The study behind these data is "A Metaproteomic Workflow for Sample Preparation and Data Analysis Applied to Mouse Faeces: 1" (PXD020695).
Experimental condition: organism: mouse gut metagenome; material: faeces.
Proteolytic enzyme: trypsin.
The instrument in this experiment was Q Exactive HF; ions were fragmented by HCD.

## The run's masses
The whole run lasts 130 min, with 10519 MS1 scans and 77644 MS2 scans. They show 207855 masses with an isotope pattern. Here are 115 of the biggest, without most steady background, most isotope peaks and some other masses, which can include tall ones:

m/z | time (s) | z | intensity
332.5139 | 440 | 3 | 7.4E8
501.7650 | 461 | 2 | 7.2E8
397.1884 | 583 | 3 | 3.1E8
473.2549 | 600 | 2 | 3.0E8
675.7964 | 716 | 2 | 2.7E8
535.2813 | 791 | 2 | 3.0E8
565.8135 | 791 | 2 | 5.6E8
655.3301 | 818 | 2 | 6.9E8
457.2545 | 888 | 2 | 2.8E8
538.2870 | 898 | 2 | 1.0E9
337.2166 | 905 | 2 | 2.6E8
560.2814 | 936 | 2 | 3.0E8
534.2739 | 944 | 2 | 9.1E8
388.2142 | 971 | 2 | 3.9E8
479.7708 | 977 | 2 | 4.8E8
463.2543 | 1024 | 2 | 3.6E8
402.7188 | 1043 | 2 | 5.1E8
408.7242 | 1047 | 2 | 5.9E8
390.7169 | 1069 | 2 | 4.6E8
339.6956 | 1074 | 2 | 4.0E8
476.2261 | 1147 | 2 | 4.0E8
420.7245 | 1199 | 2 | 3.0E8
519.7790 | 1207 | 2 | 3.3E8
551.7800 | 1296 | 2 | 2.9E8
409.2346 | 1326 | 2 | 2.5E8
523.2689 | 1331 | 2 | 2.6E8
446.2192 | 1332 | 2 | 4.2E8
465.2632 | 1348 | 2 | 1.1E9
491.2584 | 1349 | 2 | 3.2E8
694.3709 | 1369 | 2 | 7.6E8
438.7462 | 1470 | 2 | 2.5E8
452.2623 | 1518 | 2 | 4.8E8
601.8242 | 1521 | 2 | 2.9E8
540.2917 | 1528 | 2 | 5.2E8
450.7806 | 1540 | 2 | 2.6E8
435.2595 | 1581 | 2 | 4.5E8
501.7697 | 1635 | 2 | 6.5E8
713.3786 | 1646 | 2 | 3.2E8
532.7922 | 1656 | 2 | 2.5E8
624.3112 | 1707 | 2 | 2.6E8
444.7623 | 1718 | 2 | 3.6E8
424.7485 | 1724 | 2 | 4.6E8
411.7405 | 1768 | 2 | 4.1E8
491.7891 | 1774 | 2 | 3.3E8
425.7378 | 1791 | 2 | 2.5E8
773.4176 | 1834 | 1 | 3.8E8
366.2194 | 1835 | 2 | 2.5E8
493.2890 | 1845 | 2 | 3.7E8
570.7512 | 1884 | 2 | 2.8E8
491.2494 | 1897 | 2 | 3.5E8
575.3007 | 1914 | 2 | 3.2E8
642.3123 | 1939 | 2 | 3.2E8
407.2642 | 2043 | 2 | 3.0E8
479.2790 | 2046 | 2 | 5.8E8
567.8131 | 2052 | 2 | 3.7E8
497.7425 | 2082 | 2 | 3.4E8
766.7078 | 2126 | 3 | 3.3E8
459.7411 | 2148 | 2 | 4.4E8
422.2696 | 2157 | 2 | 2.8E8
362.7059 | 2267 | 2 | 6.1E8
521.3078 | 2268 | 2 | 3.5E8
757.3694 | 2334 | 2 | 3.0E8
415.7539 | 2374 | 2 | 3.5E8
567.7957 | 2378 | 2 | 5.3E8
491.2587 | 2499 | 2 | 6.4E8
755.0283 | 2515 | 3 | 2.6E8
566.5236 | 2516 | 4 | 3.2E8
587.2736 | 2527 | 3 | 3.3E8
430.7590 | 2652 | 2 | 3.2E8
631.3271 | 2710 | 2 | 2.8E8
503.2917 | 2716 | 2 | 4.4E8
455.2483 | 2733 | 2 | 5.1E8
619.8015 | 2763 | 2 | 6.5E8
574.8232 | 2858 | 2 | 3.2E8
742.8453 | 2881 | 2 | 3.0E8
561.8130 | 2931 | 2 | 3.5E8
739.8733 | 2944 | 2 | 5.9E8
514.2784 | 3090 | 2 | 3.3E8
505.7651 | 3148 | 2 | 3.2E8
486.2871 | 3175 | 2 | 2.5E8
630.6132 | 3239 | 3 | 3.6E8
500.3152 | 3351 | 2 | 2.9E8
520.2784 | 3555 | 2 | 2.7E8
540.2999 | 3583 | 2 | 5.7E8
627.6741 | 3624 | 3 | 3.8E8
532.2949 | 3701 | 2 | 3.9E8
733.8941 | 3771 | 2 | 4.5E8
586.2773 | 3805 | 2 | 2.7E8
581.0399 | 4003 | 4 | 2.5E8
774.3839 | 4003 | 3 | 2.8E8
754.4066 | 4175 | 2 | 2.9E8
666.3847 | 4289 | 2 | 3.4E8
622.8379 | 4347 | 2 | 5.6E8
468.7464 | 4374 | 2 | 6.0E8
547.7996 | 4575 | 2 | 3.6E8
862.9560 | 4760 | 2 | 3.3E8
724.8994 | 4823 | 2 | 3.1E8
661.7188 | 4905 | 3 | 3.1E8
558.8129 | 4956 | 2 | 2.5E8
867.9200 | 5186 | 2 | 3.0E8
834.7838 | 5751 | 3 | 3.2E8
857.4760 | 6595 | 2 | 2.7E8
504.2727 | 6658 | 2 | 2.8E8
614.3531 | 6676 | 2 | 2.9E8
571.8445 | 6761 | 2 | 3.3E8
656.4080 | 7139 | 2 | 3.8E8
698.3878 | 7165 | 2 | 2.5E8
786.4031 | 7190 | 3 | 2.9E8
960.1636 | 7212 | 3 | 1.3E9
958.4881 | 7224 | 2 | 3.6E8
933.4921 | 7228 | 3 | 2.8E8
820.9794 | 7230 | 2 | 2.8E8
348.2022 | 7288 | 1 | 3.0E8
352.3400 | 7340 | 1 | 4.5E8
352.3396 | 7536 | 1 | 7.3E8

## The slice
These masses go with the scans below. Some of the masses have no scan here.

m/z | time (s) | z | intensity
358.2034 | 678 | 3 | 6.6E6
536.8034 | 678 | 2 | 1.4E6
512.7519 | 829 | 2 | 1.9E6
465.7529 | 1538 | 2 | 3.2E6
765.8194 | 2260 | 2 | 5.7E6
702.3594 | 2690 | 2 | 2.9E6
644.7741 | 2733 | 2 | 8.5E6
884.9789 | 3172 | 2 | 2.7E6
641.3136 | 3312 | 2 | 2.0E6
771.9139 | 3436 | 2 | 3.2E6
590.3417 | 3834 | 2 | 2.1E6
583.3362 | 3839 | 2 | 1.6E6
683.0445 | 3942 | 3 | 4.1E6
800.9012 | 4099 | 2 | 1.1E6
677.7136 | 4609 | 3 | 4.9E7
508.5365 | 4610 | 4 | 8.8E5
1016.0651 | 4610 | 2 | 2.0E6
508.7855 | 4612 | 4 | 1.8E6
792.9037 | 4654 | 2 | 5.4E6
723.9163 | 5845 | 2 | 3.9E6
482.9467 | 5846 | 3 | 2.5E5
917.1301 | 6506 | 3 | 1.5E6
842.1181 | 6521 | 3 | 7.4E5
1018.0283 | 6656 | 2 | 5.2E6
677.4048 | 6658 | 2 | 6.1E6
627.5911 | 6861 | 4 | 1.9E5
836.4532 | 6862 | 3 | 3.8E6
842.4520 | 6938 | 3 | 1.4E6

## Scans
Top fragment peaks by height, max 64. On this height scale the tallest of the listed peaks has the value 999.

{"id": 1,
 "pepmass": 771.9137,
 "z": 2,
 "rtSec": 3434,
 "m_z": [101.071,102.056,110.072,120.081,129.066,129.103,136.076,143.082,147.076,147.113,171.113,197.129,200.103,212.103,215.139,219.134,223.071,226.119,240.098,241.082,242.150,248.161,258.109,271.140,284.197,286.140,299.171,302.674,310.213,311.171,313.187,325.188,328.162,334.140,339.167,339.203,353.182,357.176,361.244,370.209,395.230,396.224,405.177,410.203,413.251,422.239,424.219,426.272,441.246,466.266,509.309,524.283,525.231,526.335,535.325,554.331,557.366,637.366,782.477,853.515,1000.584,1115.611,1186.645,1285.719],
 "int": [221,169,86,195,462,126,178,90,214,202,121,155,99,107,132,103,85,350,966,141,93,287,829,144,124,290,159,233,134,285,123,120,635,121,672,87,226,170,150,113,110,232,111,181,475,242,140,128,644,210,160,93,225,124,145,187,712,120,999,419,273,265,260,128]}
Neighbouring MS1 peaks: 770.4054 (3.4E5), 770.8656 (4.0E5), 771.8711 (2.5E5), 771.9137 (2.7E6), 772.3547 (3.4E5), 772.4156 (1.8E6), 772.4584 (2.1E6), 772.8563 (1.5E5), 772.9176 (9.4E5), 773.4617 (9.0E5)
Ranked matches:
1. EQVADFAPQPVITK [firm]
Ion assignments: 101.071 (immonium Q), 102.056 (a1), 120.081 (immonium F), 129.103 (y1-H2O), 147.113 (y1), 171.113 (VA internal), 197.129 (PV internal), 215.139 (IT internal), 226.119 (PQ internal), 240.098 (b2-H2O), 241.082 (b2-NH3), 248.161 (y2), 258.109 (b2), 286.140 (VAD internal), 299.171 (QVA internal), 310.213 (PVI internal), 325.188 (QPV internal), 334.140 (ADF internal), 339.167 (b3-H2O), 357.176 (b3), 361.244 (y3), 405.177 (ADFA internal), 410.203 (b4-H2O), 422.239 (PQPV internal), 525.231 (b5-H2O), 535.325 (PQPVI internal), 557.366 (y5), 782.477 (y7), 853.515 (y8), 1000.584 (y9), 1115.611 (y10), 1186.645 (y11), 1285.719 (y12)

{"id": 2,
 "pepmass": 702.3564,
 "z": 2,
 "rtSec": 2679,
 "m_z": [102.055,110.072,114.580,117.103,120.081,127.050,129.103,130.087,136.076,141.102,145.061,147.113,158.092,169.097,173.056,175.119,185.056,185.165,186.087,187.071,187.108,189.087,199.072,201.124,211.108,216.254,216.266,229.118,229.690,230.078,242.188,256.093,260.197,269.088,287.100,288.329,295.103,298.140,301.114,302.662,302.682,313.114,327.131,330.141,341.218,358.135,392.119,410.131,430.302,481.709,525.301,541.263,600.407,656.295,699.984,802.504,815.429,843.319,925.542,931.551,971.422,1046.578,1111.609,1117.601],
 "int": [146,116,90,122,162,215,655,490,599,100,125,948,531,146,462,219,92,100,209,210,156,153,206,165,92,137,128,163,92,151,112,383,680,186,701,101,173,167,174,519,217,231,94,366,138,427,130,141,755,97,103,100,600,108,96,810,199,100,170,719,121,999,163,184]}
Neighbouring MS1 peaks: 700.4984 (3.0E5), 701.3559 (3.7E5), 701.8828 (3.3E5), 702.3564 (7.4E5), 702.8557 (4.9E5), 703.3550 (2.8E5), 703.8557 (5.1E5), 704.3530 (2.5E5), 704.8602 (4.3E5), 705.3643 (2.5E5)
Ranked matches:
1. GDNADETTGIGIIK [firm]
Ion assignments: 102.055 (immonium E), 129.103 (y1-H2O), 130.087 (y1-NH3), 145.061 (a2), 147.113 (y1), 158.092 (NA-CO internal), 173.056 (b2), 186.087 (NA internal), 187.071 (AD internal), 230.078 (DN internal), 242.188 (y2-H2O), 260.197 (y2), 269.088 (b3-H2O), 287.100 (b3), 301.114 (DNA internal), 330.141 (a4), 341.218 (GIGI internal), 358.135 (b4), 430.302 (y4), 600.407 (y6), 802.504 (y8), 843.319 (b9-H2O), 931.551 (y9), 1046.578 (y10), 1117.601 (y11)

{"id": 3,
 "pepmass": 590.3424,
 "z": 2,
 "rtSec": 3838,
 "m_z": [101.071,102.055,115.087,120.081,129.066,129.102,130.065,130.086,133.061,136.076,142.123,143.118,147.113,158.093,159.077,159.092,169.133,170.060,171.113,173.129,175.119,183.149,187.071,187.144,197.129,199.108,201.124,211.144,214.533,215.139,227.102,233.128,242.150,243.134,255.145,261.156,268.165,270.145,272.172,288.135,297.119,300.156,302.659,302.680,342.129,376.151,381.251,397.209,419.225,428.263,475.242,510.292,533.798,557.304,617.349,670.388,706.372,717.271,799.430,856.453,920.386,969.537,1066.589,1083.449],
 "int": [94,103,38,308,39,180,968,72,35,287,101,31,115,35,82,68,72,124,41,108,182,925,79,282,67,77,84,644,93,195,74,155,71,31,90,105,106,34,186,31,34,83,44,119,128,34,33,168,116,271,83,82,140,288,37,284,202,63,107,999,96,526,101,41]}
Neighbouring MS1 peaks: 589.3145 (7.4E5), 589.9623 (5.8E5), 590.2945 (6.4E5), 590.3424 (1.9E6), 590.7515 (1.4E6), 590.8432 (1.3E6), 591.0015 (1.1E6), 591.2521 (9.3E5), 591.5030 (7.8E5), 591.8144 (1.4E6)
Ranked matches: not identified

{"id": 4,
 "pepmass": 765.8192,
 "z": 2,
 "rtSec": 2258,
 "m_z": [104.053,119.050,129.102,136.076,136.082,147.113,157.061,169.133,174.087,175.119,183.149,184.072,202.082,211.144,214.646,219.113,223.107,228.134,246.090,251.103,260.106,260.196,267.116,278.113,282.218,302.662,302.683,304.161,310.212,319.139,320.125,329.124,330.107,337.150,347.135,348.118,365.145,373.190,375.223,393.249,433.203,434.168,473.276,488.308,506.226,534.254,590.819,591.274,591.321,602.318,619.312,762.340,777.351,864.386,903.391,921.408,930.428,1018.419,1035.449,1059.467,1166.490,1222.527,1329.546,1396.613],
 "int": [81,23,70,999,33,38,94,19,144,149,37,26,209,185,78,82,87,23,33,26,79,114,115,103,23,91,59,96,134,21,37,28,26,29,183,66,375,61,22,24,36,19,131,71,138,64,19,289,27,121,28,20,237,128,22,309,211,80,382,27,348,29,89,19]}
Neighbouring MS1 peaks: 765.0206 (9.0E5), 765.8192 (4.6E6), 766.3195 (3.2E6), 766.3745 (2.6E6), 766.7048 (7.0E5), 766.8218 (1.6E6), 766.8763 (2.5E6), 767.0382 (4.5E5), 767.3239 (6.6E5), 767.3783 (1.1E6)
Ranked matches:
1. NSYMNGSWGTEER [firm]
Ion assignments: 104.053 (immonium M), 136.076 (immonium Y), 174.087 (a2), 175.119 (y1), 184.072 (b2-H2O), 202.082 (b2), 223.107 (SY-CO internal), 246.090 (MN internal), 251.103 (SY internal), 304.161 (y2), 337.150 (a3), 347.135 (b3-H2O), 348.118 (b3-NH3), 365.145 (b3), 433.203 (y3), 534.254 (y4), 591.274 (y5), 777.351 (y6), 864.386 (y7), 903.391 (y8-H2O), 921.408 (y8), 1018.419 (y9-NH3), 1035.449 (y9), 1166.490 (y10), 1329.546 (y11)

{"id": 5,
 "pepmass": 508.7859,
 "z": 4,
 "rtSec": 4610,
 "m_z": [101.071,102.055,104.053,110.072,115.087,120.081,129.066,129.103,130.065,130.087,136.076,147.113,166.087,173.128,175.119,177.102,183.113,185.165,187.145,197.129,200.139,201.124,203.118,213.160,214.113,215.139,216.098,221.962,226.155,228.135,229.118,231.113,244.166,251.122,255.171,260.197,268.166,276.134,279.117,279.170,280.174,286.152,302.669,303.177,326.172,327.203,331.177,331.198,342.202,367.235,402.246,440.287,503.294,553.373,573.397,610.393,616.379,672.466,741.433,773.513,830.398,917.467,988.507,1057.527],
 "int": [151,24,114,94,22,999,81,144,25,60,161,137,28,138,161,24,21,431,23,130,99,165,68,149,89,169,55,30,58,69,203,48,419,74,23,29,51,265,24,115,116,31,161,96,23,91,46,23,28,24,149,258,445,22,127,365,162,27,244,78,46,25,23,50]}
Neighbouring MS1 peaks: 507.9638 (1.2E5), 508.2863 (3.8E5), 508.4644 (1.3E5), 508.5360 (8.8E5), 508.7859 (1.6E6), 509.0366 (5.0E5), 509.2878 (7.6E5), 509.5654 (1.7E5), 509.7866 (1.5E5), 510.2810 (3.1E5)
Ranked matches:
1. VINLFRPTMGASQITVQR isolated at M+1 [good]
Ion assignments: 101.071 (immonium Q), 104.053 (immonium M), 120.081 (immonium F), 175.119 (y1), 185.165 (a2), 213.160 (b2), 216.098 (GAS internal), 286.152 (y2-NH3), 303.177 (y2), 327.203 (b3), 402.246 (y3), 440.287 (b4), 503.294 (y4), 616.379 (y5)

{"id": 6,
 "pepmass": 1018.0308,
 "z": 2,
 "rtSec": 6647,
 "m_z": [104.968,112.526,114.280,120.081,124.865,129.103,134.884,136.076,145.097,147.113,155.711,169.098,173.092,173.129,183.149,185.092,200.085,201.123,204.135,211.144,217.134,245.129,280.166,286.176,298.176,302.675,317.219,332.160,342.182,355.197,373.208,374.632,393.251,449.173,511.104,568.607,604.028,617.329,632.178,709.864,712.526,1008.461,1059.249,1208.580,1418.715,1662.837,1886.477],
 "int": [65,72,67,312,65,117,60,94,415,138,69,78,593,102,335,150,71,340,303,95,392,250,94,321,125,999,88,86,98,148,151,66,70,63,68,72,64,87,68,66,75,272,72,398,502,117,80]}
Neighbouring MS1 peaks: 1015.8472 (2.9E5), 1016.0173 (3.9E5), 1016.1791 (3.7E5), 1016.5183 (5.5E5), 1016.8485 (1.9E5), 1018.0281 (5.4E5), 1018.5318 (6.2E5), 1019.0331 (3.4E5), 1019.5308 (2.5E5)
Ranked matches:
1. TALSPFPISINTTDMEIGK [firm]
Ion assignments: 120.081 (immonium F), 129.103 (y1-H2O), 145.097 (a2), 147.113 (y1), 173.092 (b2), 173.129 (LS-CO internal), 183.149 (PI-CO internal), 185.092 (SP internal), 201.123 (LS internal), 204.135 (y2), 211.144 (PI internal), 217.134 (PF-CO internal), 245.129 (PF internal), 280.166 (LSP-H2O internal), 286.176 (b3), 298.176 (LSP internal), 317.219 (y3), 332.160 (SPF internal), 342.182 (PFP internal), 355.197 (b4-H2O), 373.208 (b4), 449.173 (TTDM internal), 617.329 (b6), 709.864 (y13^2+), 1008.461 (y9), 1208.580 (y11), 1418.715 (y13), 1662.837 (y15)

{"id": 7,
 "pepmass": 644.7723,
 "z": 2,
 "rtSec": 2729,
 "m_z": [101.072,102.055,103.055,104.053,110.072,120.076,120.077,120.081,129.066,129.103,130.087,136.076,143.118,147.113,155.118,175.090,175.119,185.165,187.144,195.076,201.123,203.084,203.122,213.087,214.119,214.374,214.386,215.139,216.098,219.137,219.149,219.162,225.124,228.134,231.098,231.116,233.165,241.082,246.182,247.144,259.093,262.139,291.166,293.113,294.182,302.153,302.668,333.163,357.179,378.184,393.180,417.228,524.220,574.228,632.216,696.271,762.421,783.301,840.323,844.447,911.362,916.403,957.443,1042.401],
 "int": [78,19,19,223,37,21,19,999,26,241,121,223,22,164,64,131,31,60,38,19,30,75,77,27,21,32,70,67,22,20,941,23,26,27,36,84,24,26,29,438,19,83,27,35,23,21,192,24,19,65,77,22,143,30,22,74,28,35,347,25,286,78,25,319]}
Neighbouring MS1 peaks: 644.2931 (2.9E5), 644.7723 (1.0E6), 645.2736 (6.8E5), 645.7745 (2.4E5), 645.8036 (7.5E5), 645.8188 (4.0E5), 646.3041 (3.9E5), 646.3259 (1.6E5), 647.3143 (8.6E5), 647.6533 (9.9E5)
Ranked matches:
1. FVMAGSGDMMDK [firm]
Ion assignments: 101.072 (AG-CO internal), 104.053 (immonium M), 120.081 (immonium F), 129.066 (AG internal), 129.103 (y1-H2O), 130.087 (y1-NH3), 147.113 (y1), 175.090 (MA-CO internal), 203.084 (MA internal), 203.122 (VM-CO internal), 216.098 (AGS internal), 219.149 (a2), 231.116 (VM internal), 247.144 (b2), 262.139 (y2), 302.153 (VMA internal), 378.184 (b3), 393.180 (y3), 524.220 (y4), 696.271 (y6), 783.301 (y7), 840.323 (y8), 911.362 (y9), 1042.401 (y10)

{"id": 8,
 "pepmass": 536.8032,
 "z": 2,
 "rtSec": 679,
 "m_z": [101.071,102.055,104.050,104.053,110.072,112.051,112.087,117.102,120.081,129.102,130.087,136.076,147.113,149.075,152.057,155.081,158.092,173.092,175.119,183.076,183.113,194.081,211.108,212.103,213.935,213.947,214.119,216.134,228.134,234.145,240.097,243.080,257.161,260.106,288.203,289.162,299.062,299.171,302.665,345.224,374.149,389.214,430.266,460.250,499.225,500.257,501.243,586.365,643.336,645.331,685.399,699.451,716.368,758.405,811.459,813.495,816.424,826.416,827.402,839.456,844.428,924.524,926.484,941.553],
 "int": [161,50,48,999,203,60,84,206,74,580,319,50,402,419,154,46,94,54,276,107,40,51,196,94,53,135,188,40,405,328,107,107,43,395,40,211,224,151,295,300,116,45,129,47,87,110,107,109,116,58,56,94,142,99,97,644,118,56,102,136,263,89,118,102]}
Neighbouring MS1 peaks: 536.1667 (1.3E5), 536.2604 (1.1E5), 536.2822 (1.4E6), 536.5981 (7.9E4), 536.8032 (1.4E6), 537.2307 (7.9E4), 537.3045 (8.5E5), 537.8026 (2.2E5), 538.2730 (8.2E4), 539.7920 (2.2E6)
Ranked matches:
1. MQNLRPVSK [firm]
Ion assignments: 101.071 (immonium Q), 104.053 (immonium M), 112.087 (immonium R-NH3), 129.102 (y1-H2O), 130.087 (y1-NH3), 147.113 (y1), 216.134 (y2-H2O), 234.145 (y2), 243.080 (b2-NH3), 260.106 (b2), 374.149 (b3), 430.266 (y4), 586.365 (y5), 643.336 (b5), 699.451 (y6), 811.459 (a7), 813.495 (y7), 839.456 (b7), 924.524 (y8-NH3), 926.484 (b8), 941.553 (y8)

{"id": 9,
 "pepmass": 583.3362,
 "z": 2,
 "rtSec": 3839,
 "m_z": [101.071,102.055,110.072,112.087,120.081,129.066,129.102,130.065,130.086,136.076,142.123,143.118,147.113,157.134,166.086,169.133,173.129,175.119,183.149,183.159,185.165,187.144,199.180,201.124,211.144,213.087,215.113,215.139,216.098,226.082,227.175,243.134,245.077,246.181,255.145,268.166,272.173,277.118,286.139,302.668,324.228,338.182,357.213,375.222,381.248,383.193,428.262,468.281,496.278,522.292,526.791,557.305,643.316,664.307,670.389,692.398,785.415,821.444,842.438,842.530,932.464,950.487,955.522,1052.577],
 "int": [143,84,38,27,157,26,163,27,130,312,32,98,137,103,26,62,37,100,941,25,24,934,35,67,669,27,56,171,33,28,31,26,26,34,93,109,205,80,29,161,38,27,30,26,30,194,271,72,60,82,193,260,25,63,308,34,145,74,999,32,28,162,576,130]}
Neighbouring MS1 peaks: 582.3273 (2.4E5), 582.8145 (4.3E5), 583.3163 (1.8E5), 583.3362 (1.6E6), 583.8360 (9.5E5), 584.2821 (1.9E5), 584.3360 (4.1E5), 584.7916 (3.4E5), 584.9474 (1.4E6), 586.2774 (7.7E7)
Ranked matches:
1. LPLGDIEGVPR [firm]
Ion assignments: 102.055 (immonium E), 112.087 (immonium R-NH3), 175.119 (y1), 183.149 (a2), 211.144 (b2), 215.139 (IE-CO internal), 243.134 (IE internal), 255.145 (y2-NH3), 268.166 (PLG internal), 272.173 (y2), 286.139 (LGD internal), 324.228 (b3), 381.248 (b4), 383.193 (PLGD internal), 428.262 (y4), 468.281 (a5), 496.278 (b5), 526.791 (y10^2+), 557.305 (y5), 670.389 (y6), 785.415 (y7), 842.438 (y8), 955.522 (y9), 1052.577 (y10)

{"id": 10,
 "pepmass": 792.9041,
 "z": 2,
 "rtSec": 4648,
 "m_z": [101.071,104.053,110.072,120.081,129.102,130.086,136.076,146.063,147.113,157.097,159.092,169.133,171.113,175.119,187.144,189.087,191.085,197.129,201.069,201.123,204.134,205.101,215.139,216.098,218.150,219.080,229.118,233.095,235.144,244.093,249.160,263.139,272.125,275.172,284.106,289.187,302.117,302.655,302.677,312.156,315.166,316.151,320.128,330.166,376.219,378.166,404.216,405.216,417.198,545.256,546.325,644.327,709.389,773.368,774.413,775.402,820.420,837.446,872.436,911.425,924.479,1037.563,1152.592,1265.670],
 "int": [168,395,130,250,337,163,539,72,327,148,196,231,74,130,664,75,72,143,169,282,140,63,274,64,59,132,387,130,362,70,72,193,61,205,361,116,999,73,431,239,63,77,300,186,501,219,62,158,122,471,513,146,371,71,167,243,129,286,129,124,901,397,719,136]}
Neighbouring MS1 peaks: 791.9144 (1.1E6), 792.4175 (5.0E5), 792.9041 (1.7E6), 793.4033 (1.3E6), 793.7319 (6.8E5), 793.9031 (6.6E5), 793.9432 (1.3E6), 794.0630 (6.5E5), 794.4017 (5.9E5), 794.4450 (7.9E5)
Ranked matches:
1. MSTIDLSQYGITGAK [firm]
Ion assignments: 101.071 (immonium Q), 104.053 (immonium M), 129.102 (y1-H2O), 130.086 (y1-NH3), 136.076 (immonium Y), 147.113 (y1), 171.113 (GI internal), 187.144 (TI-CO internal), 189.087 (ST internal), 191.085 (a2), 197.129 (TI-H2O internal), 201.069 (b2-H2O), 201.123 (y2-NH3), 215.139 (TI internal), 216.098 (SQ internal), 218.150 (y2), 219.080 (b2), 229.118 (ID internal), 275.172 (y3), 302.117 (b3-H2O), 312.156 (TID-H2O internal), 316.151 (DLS internal), 320.128 (b3), 330.166 (TID internal), 376.219 (y4), 417.198 (STID internal), 546.325 (y6), 709.389 (y7), 820.420 (y8-NH3), 837.446 (y8), 924.479 (y9), 1037.563 (y10), 1152.592 (y11), 1265.670 (y12)

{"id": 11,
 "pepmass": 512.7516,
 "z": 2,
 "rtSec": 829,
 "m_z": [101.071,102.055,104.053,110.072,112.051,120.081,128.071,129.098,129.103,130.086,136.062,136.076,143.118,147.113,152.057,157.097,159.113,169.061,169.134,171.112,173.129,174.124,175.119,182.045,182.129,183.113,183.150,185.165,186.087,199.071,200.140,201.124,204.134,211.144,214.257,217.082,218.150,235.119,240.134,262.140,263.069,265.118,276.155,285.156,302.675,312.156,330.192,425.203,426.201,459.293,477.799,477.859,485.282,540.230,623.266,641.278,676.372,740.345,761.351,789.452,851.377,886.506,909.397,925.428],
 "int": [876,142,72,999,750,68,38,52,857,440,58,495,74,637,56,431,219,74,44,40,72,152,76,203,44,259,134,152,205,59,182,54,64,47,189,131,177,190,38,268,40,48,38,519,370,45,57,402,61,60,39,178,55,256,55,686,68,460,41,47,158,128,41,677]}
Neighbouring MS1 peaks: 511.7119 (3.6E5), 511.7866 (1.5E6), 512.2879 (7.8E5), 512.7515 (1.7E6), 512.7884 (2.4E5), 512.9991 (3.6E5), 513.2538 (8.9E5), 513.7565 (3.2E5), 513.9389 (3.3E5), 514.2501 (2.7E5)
Ranked matches:
1. VGQVTDYDK [firm]
Ion assignments: 101.071 (immonium Q), 129.103 (a2), 130.086 (y1-NH3), 136.076 (immonium Y), 147.113 (y1), 157.097 (b2), 173.129 (VT-CO internal), 183.113 (VT-H2O internal), 186.087 (GQ internal), 199.071 (TD-H2O internal), 201.124 (VT internal), 217.082 (TD internal), 262.140 (y2), 285.156 (b3), 425.203 (y3), 540.230 (y4), 623.266 (y5-H2O), 641.278 (y5), 740.345 (y6), 851.377 (y7-NH3), 925.428 (y8)

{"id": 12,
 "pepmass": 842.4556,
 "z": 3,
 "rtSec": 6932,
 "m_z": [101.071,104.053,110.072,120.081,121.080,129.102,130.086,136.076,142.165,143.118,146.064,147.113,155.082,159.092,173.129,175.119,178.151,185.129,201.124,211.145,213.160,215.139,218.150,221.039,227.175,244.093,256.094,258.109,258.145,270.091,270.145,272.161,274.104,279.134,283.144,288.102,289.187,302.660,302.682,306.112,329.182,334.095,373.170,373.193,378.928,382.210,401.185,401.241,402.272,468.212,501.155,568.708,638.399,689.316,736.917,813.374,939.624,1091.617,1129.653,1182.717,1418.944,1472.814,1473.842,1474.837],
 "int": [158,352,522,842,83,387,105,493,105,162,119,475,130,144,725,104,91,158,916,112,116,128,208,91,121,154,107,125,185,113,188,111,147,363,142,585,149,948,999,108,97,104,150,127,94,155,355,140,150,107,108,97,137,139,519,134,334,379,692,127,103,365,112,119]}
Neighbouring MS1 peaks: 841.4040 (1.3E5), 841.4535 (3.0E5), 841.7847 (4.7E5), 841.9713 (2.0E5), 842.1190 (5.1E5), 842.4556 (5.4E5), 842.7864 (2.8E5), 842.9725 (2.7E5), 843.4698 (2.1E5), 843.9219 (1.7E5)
Ranked matches:
1. M[Oxidation]SALLDSAVFPGVQGGPLEHVIAAK isolated at M+2 [good]
Ion assignments: 101.071 (immonium Q), 104.053 (immonium M), 110.072 (immonium H), 120.081 (immonium F), 129.102 (y1-H2O), 130.086 (y1-NH3), 147.113 (y1), 201.124 (y2-NH3), 218.150 (y2), 256.094 (DSA-H2O internal), 258.145 (SAV internal), 272.161 (y3-NH3), 274.104 (DSA internal), 288.102 (b3-H2O), 289.187 (y3), 306.112 (b3), 373.170 (DSAV internal), 382.210 (PGVQ internal), 401.185 (b4-H2O), 402.272 (y4), 638.399 (y6), 736.917 (y15^2+), 1091.617 (y11), 1472.814 (y15)

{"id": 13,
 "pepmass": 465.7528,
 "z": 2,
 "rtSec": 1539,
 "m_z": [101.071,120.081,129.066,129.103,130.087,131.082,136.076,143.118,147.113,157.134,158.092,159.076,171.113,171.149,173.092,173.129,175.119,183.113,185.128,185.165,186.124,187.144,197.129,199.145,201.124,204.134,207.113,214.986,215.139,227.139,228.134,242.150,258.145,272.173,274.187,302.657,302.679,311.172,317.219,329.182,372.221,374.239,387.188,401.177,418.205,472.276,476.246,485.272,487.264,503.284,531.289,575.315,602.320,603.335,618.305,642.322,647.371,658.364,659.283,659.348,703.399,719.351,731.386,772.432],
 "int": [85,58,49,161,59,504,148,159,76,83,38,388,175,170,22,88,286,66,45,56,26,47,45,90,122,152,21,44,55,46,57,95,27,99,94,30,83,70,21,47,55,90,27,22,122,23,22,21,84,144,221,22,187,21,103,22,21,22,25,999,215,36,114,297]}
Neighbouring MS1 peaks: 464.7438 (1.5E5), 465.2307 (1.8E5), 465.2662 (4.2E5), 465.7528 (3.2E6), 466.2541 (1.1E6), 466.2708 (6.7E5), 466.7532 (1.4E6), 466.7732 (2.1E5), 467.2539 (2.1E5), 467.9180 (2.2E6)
Ranked matches:
1. SALGAIQN[Deamidated]R [fair]
2. SALGAIQ[Deamidated]NR [speculative]
The fragments leave the site open.
Ion assignments (best match): 101.071 (immonium Q), 129.066 (GA internal), 131.082 (a2), 143.118 (LG-CO internal), 157.134 (AL-CO internal), 158.092 (y1-NH3), 159.076 (b2), 171.113 (LG internal), 175.119 (y1), 185.128 (AL internal), 242.150 (IQ internal), 311.172 (b4-H2O), 329.182 (b4), 401.177 (y3-NH3), 418.205 (y3), 531.289 (y4), 602.320 (y5), 642.322 (y6-NH3), 659.348 (y6), 772.432 (y7)

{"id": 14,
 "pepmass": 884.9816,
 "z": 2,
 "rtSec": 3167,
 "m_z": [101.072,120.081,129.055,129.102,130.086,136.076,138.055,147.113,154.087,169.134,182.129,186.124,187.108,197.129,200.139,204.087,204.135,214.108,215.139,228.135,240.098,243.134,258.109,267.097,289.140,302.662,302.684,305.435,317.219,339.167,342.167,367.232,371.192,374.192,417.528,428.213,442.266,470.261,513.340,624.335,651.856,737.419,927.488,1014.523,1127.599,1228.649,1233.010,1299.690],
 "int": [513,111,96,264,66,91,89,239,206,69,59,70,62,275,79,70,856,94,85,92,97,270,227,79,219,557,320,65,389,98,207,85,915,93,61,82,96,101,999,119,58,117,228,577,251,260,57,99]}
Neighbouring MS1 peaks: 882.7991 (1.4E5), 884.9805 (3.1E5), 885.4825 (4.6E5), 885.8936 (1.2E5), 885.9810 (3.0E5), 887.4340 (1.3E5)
Ranked matches: unassigned

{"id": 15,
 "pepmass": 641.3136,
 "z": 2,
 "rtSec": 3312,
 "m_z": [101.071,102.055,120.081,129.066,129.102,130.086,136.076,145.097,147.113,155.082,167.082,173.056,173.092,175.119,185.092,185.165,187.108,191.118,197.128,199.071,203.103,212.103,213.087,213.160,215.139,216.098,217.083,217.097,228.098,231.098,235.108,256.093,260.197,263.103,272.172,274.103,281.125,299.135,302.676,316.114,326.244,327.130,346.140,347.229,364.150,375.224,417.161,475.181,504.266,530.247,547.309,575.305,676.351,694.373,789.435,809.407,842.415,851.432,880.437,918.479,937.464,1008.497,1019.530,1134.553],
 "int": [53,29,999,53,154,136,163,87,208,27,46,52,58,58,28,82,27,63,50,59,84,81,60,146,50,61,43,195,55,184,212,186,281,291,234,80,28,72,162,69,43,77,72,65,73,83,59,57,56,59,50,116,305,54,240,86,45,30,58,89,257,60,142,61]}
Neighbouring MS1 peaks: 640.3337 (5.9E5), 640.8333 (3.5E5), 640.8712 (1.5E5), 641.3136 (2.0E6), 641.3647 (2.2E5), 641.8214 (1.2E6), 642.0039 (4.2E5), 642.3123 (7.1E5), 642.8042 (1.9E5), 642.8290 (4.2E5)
Ranked matches: no reliable match

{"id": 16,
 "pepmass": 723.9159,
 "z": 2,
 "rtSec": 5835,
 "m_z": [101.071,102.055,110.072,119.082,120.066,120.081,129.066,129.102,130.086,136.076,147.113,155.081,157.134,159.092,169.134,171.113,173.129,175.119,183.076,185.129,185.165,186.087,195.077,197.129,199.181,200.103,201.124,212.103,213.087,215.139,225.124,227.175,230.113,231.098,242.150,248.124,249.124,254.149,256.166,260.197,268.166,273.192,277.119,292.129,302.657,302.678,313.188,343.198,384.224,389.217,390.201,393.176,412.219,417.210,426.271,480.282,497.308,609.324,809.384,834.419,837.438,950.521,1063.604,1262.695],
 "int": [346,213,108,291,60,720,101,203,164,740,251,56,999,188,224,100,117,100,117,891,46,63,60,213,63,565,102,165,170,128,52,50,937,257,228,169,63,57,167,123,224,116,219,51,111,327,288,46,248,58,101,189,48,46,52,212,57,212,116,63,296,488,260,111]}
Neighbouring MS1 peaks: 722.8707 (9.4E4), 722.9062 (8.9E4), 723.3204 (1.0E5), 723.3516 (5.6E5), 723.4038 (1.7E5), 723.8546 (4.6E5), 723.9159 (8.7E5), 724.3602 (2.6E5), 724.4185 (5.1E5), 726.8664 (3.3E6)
Ranked matches:
1. AIAQILLDEGYIK [firm]
Ion assignments: 101.071 (immonium Q), 102.055 (immonium E), 129.102 (y1-H2O), 130.086 (y1-NH3), 136.076 (immonium Y), 147.113 (y1), 157.134 (a2), 185.129 (b2), 256.166 (b3), 260.197 (y2), 313.188 (IAQ internal), 384.224 (b4), 426.271 (IAQI internal), 480.282 (y4), 497.308 (b5), 609.324 (y5), 837.438 (y7), 950.521 (y8), 1063.604 (y9), 1262.695 (y11)

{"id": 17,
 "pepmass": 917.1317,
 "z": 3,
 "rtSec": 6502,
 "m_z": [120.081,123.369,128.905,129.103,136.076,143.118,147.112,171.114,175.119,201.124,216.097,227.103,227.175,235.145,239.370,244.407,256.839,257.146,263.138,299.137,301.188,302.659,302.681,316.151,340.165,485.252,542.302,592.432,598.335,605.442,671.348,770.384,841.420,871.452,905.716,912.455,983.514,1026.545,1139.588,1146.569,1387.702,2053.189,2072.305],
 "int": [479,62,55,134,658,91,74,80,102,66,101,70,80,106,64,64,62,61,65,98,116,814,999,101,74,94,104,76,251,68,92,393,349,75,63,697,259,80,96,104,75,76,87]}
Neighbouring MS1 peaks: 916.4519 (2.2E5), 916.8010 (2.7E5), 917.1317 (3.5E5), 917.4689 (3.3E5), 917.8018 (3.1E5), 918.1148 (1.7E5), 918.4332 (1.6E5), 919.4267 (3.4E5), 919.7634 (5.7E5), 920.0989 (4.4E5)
Ranked matches:
1. LIDREGEGIYTNTFNIAAGDLYFR isolated at M+1 [good]
Ion assignments: 120.081 (immonium F), 136.076 (immonium Y), 143.118 (GI-CO internal), 171.114 (GI internal), 175.119 (y1), 216.097 (TN internal), 227.175 (b2), 485.252 (y3), 598.335 (y4), 770.384 (y6), 841.420 (y7), 912.455 (y8), 983.514 (b9), 1139.588 (y10), 1146.569 (b10), 1387.702 (y12)

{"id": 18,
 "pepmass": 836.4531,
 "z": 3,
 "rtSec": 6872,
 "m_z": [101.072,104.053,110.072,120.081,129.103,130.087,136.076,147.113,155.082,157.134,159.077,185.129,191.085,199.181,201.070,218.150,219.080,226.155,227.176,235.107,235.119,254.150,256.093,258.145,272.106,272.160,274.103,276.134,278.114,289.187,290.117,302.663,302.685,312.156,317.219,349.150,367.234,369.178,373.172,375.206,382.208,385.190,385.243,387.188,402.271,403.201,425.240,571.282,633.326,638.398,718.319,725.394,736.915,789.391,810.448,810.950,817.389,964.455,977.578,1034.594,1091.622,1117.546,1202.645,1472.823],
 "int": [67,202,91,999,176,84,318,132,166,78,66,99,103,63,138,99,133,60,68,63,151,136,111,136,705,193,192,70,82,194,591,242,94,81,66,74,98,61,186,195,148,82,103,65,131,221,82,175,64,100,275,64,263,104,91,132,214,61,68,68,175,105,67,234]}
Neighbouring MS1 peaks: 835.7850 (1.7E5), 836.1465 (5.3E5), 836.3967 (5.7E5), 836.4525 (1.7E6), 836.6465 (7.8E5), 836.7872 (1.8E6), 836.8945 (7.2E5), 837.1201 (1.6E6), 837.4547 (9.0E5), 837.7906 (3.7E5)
Ranked matches:
1. MSALLDSAVFPGVQGGPLEHVIAAK [firm]
Ion assignments: 101.072 (immonium Q), 104.053 (immonium M), 110.072 (immonium H), 120.081 (immonium F), 129.103 (y1-H2O), 130.087 (y1-NH3), 147.113 (y1), 155.082 (PG internal), 157.134 (AL-CO internal), 159.077 (SA internal), 185.129 (AL internal), 191.085 (a2), 199.181 (LL-CO internal), 201.070 (b2-H2O), 218.150 (y2), 219.080 (b2), 227.176 (LL internal), 254.150 (PGV internal), 256.093 (DSA-H2O internal), 258.145 (SAV internal), 272.106 (b3-H2O), 272.160 (y3-NH3), 274.103 (DSA internal), 289.187 (y3), 290.117 (b3), 373.172 (DSAV internal), 375.206 (a4), 382.208 (PGVQ internal), 385.190 (b4-H2O), 385.243 (y4-NH3), 387.188 (LDSA internal), 402.271 (y4), 403.201 (b4), 638.398 (y6), 736.915 (y15^2+), 810.448 (y16^2+), 810.950 (y16^2+ iso1), 977.578 (y9), 1034.594 (y10), 1091.622 (y11), 1202.645 (y12-NH3), 1472.823 (y15)

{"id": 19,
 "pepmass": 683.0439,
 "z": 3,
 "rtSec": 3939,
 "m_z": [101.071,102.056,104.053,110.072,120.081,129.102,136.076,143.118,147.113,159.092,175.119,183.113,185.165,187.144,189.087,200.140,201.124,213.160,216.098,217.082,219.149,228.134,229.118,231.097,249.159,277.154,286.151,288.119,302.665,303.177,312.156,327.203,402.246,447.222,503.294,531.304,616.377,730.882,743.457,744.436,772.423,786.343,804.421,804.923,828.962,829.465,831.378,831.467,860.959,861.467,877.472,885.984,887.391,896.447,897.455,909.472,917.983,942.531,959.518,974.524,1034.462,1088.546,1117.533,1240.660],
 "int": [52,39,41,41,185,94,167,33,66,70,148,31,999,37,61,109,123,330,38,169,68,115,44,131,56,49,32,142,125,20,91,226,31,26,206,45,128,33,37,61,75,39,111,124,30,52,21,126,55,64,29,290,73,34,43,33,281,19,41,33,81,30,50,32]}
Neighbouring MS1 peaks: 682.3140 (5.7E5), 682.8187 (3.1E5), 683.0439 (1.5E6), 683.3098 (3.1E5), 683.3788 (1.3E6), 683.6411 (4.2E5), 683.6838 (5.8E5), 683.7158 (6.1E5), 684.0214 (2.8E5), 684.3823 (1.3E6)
Ranked matches:
1. VINLFRPTM[Oxidation]GASQITVQR [firm]
Ion assignments: 101.071 (immonium Q), 104.053 (immonium M), 120.081 (immonium F), 175.119 (y1), 183.113 (TV-H2O internal), 185.165 (a2), 200.140 (IN-CO internal), 201.124 (TV internal), 213.160 (b2), 216.098 (SQ internal), 228.134 (IN internal), 286.151 (y2-NH3), 303.177 (y2), 327.203 (b3), 402.246 (y3), 503.294 (y4), 531.304 (NLFR internal), 616.377 (y5), 730.882 (y13^2+), 743.457 (b6), 744.436 (y6), 772.423 (y14-CH4SO^2+), 804.421 (y14^2+), 804.923 (y14^2+ iso1), 828.962 (y15-CH4SO^2+), 829.465 (y15-CH4SO^2+ iso1), 831.467 (y7), 860.959 (y15^2+), 861.467 (y15^2+ iso1), 885.984 (y16-CH4SO^2+), 909.472 (y16-NH3^2+), 917.983 (y16^2+), 942.531 (y17-CH4SO^2+), 959.518 (y9), 974.524 (y17^2+), 1088.546 (y10-H2O), 1240.660 (y12-CH4SO)

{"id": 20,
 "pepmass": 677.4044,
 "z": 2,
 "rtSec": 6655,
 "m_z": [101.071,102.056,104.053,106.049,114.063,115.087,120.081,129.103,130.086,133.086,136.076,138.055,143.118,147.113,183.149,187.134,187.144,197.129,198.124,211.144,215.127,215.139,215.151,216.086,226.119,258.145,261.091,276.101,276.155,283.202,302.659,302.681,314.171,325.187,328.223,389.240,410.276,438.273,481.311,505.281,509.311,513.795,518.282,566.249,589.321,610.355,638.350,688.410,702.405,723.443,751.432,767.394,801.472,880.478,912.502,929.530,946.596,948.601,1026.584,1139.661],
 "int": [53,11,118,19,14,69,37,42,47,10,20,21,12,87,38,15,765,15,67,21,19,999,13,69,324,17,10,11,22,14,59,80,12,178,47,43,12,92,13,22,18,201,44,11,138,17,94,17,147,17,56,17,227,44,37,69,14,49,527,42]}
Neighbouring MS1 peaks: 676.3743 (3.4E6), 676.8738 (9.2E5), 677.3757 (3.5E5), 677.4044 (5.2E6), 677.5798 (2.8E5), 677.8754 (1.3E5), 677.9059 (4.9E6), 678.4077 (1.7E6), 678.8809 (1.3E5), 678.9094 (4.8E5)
Ranked matches:
1. TLIPQVIAELEK [firm]
Ion assignments: 101.071 (immonium Q), 102.056 (immonium E), 129.103 (y1-H2O), 130.086 (y1-NH3), 147.113 (y1), 183.149 (IP-CO internal), 187.144 (a2), 197.129 (b2-H2O), 198.124 (PQ-CO internal), 211.144 (IP internal), 215.139 (b2), 226.119 (PQ internal), 258.145 (y2-H2O), 276.155 (y2), 314.171 (IAE internal), 325.187 (PQV internal), 328.223 (b3), 389.240 (y3), 438.273 (IPQV internal), 505.281 (y9-NH3^2+), 509.311 (PQVIA internal), 513.795 (y9^2+), 518.282 (y4), 589.321 (y5), 638.350 (PQVIAE internal), 702.405 (y6), 801.472 (y7), 912.502 (y8-NH3), 929.530 (y8), 1026.584 (y9), 1139.661 (y10)

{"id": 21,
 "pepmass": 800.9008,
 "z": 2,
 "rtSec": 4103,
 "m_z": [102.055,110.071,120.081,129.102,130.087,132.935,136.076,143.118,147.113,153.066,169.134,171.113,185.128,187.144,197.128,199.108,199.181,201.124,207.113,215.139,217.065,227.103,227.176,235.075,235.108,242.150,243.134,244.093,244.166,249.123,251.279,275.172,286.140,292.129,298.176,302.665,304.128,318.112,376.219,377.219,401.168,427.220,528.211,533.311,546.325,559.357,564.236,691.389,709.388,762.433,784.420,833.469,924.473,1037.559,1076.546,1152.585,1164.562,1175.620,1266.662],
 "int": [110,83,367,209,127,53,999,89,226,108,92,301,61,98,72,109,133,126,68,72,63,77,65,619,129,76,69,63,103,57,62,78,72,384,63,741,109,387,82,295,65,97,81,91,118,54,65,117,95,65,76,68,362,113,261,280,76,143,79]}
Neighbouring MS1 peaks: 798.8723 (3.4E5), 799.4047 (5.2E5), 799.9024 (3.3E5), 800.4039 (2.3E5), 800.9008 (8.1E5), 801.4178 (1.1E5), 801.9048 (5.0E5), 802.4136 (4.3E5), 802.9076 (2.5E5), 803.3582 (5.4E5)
Compared with scan 10, this peptide measures about 15.99 Da heavier. Shared peaks include that scan's y1, y3, y4, y6, y7, y9, y10 and y11. Shifted by that mass: that scan's b2 to 235.075.
Ranked matches:
1. M[Oxidation]STIDLSQYGITGAK [firm]
Ion assignments: 129.102 (y1-H2O), 130.087 (y1-NH3), 136.076 (immonium Y), 143.118 (GI-CO internal), 147.113 (y1), 171.113 (GI internal), 187.144 (TI-CO internal), 197.128 (TI-H2O internal), 201.124 (y2-NH3), 215.139 (TI internal), 217.065 (b2-H2O), 235.075 (b2), 275.172 (y3), 292.129 (QY internal), 318.112 (b3-H2O), 376.219 (y4), 546.325 (y6), 564.236 (b5), 709.388 (y7), 924.473 (y9), 1037.559 (y10), 1152.585 (y11)

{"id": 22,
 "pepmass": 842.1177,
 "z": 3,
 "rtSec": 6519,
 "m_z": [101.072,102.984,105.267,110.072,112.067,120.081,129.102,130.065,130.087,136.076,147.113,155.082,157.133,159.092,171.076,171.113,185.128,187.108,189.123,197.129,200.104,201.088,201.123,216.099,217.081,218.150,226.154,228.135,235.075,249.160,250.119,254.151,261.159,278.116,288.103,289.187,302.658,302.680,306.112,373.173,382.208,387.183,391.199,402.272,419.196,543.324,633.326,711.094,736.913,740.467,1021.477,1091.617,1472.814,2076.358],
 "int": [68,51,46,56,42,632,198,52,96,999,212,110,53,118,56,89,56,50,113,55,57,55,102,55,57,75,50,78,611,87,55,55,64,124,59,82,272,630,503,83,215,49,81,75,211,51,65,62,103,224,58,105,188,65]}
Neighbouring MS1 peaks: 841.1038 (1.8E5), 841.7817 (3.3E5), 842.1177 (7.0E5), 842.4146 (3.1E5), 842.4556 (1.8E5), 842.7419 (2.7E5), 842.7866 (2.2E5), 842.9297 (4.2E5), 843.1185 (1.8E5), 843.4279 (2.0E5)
Ranked matches:
1. M[Oxidation]SALLDSAVFPGVQGGPLEHVIAAK isolated at M+1 [good]
Ion assignments: 101.072 (immonium Q), 110.072 (immonium H), 120.081 (immonium F), 129.102 (y1-H2O), 130.087 (y1-NH3), 147.113 (y1), 155.082 (PG internal), 157.133 (AL-CO internal), 171.076 (b2-CH4SO), 171.113 (AV internal), 185.128 (AL internal), 201.123 (y2-NH3), 218.150 (y2), 228.135 (VQ internal), 235.075 (b2), 254.151 (PGV internal), 278.116 (a3), 288.103 (b3-H2O), 289.187 (y3), 306.112 (b3), 373.173 (DSAV internal), 382.208 (PGVQ internal), 391.199 (a4), 402.272 (y4), 419.196 (b4), 736.913 (y15^2+), 1091.617 (y11), 1472.814 (y15)

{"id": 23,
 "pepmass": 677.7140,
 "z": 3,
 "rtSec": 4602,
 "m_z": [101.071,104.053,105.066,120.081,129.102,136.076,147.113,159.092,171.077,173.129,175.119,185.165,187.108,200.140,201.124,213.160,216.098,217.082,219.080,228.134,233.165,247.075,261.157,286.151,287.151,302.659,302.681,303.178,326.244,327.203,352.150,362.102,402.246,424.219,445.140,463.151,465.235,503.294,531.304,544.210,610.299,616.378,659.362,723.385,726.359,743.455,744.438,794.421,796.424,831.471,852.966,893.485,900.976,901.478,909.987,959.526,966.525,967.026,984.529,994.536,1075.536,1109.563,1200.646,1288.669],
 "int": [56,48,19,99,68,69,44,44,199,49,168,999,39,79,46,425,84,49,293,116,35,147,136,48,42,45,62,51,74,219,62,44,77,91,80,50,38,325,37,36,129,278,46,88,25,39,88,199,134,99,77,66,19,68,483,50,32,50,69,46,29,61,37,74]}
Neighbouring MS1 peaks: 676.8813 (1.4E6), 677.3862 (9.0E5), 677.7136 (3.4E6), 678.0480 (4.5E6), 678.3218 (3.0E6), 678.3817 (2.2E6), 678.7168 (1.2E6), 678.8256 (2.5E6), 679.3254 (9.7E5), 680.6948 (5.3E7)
Relative to scan 19, this peptide measures about 15.99 Da lighter. Recurring here: scan 19's y1, y2, y3, y4, y5, y6, y7 and y9. Shifted by that mass, divided by the ion's charge: that scan's y14^2+ to 796.424, y15^2+ to 852.966, y16^2+ to 909.987, y17^2+ to 966.525.
Ranked matches:
1. VINLFRPTMGASQITVQR [firm]
Ion assignments: 101.071 (immonium Q), 104.053 (immonium M), 120.081 (immonium F), 173.129 (TV-CO internal), 175.119 (y1), 185.165 (a2), 200.140 (IN-CO internal), 201.124 (TV internal), 213.160 (b2), 216.098 (SQ internal), 228.134 (IN internal), 286.151 (y2-NH3), 303.178 (y2), 327.203 (b3), 402.246 (y3), 503.294 (y4), 531.304 (NLFR internal), 616.378 (y5), 743.455 (b6), 744.438 (y6), 796.424 (y14^2+), 831.471 (y7), 852.966 (y15^2+), 900.976 (y16-H2O^2+), 901.478 (y16-NH3^2+), 909.987 (y16^2+), 959.526 (y9), 966.525 (y17^2+), 967.026 (y17^2+ iso1), 1200.646 (b11), 1288.669 (y12)

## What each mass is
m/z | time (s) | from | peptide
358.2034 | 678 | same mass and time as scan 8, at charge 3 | MQNLRPVSK
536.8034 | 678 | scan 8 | MQNLRPVSK
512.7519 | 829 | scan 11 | VGQVTDYDK
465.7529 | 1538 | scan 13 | SALGAIQN[Deamidated]R (site uncertain)
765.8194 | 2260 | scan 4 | NSYMNGSWGTEER
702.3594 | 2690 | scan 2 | GDNADETTGIGIIK
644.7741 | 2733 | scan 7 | FVMAGSGDMMDK
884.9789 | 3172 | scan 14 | unassigned
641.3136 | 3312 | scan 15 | unassigned
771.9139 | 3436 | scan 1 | EQVADFAPQPVITK
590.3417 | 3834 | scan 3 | unassigned
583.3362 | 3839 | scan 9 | LPLGDIEGVPR
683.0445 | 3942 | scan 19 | VINLFRPTM[Oxidation]GASQITVQR
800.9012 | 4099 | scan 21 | M[Oxidation]STIDLSQYGITGAK
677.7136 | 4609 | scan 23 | VINLFRPTMGASQITVQR
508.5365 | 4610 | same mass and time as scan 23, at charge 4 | VINLFRPTMGASQITVQR
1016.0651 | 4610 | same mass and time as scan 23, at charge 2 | VINLFRPTMGASQITVQR
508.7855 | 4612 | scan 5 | VINLFRPTMGASQITVQR isolated at M+1
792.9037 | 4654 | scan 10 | MSTIDLSQYGITGAK
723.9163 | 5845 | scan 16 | AIAQILLDEGYIK
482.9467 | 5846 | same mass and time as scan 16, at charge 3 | AIAQILLDEGYIK
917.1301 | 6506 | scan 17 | LIDREGEGIYTNTFNIAAGDLYFR isolated at M+1
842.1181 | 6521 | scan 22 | M[Oxidation]SALLDSAVFPGVQGGPLEHVIAAK isolated at M+1
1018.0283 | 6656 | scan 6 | TALSPFPISINTTDMEIGK
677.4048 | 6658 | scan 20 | TLIPQVIAELEK
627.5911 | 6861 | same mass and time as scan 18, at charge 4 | MSALLDSAVFPGVQGGPLEHVIAAK
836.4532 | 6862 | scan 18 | MSALLDSAVFPGVQGGPLEHVIAAK
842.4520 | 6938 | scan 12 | M[Oxidation]SALLDSAVFPGVQGGPLEHVIAAK isolated at M+2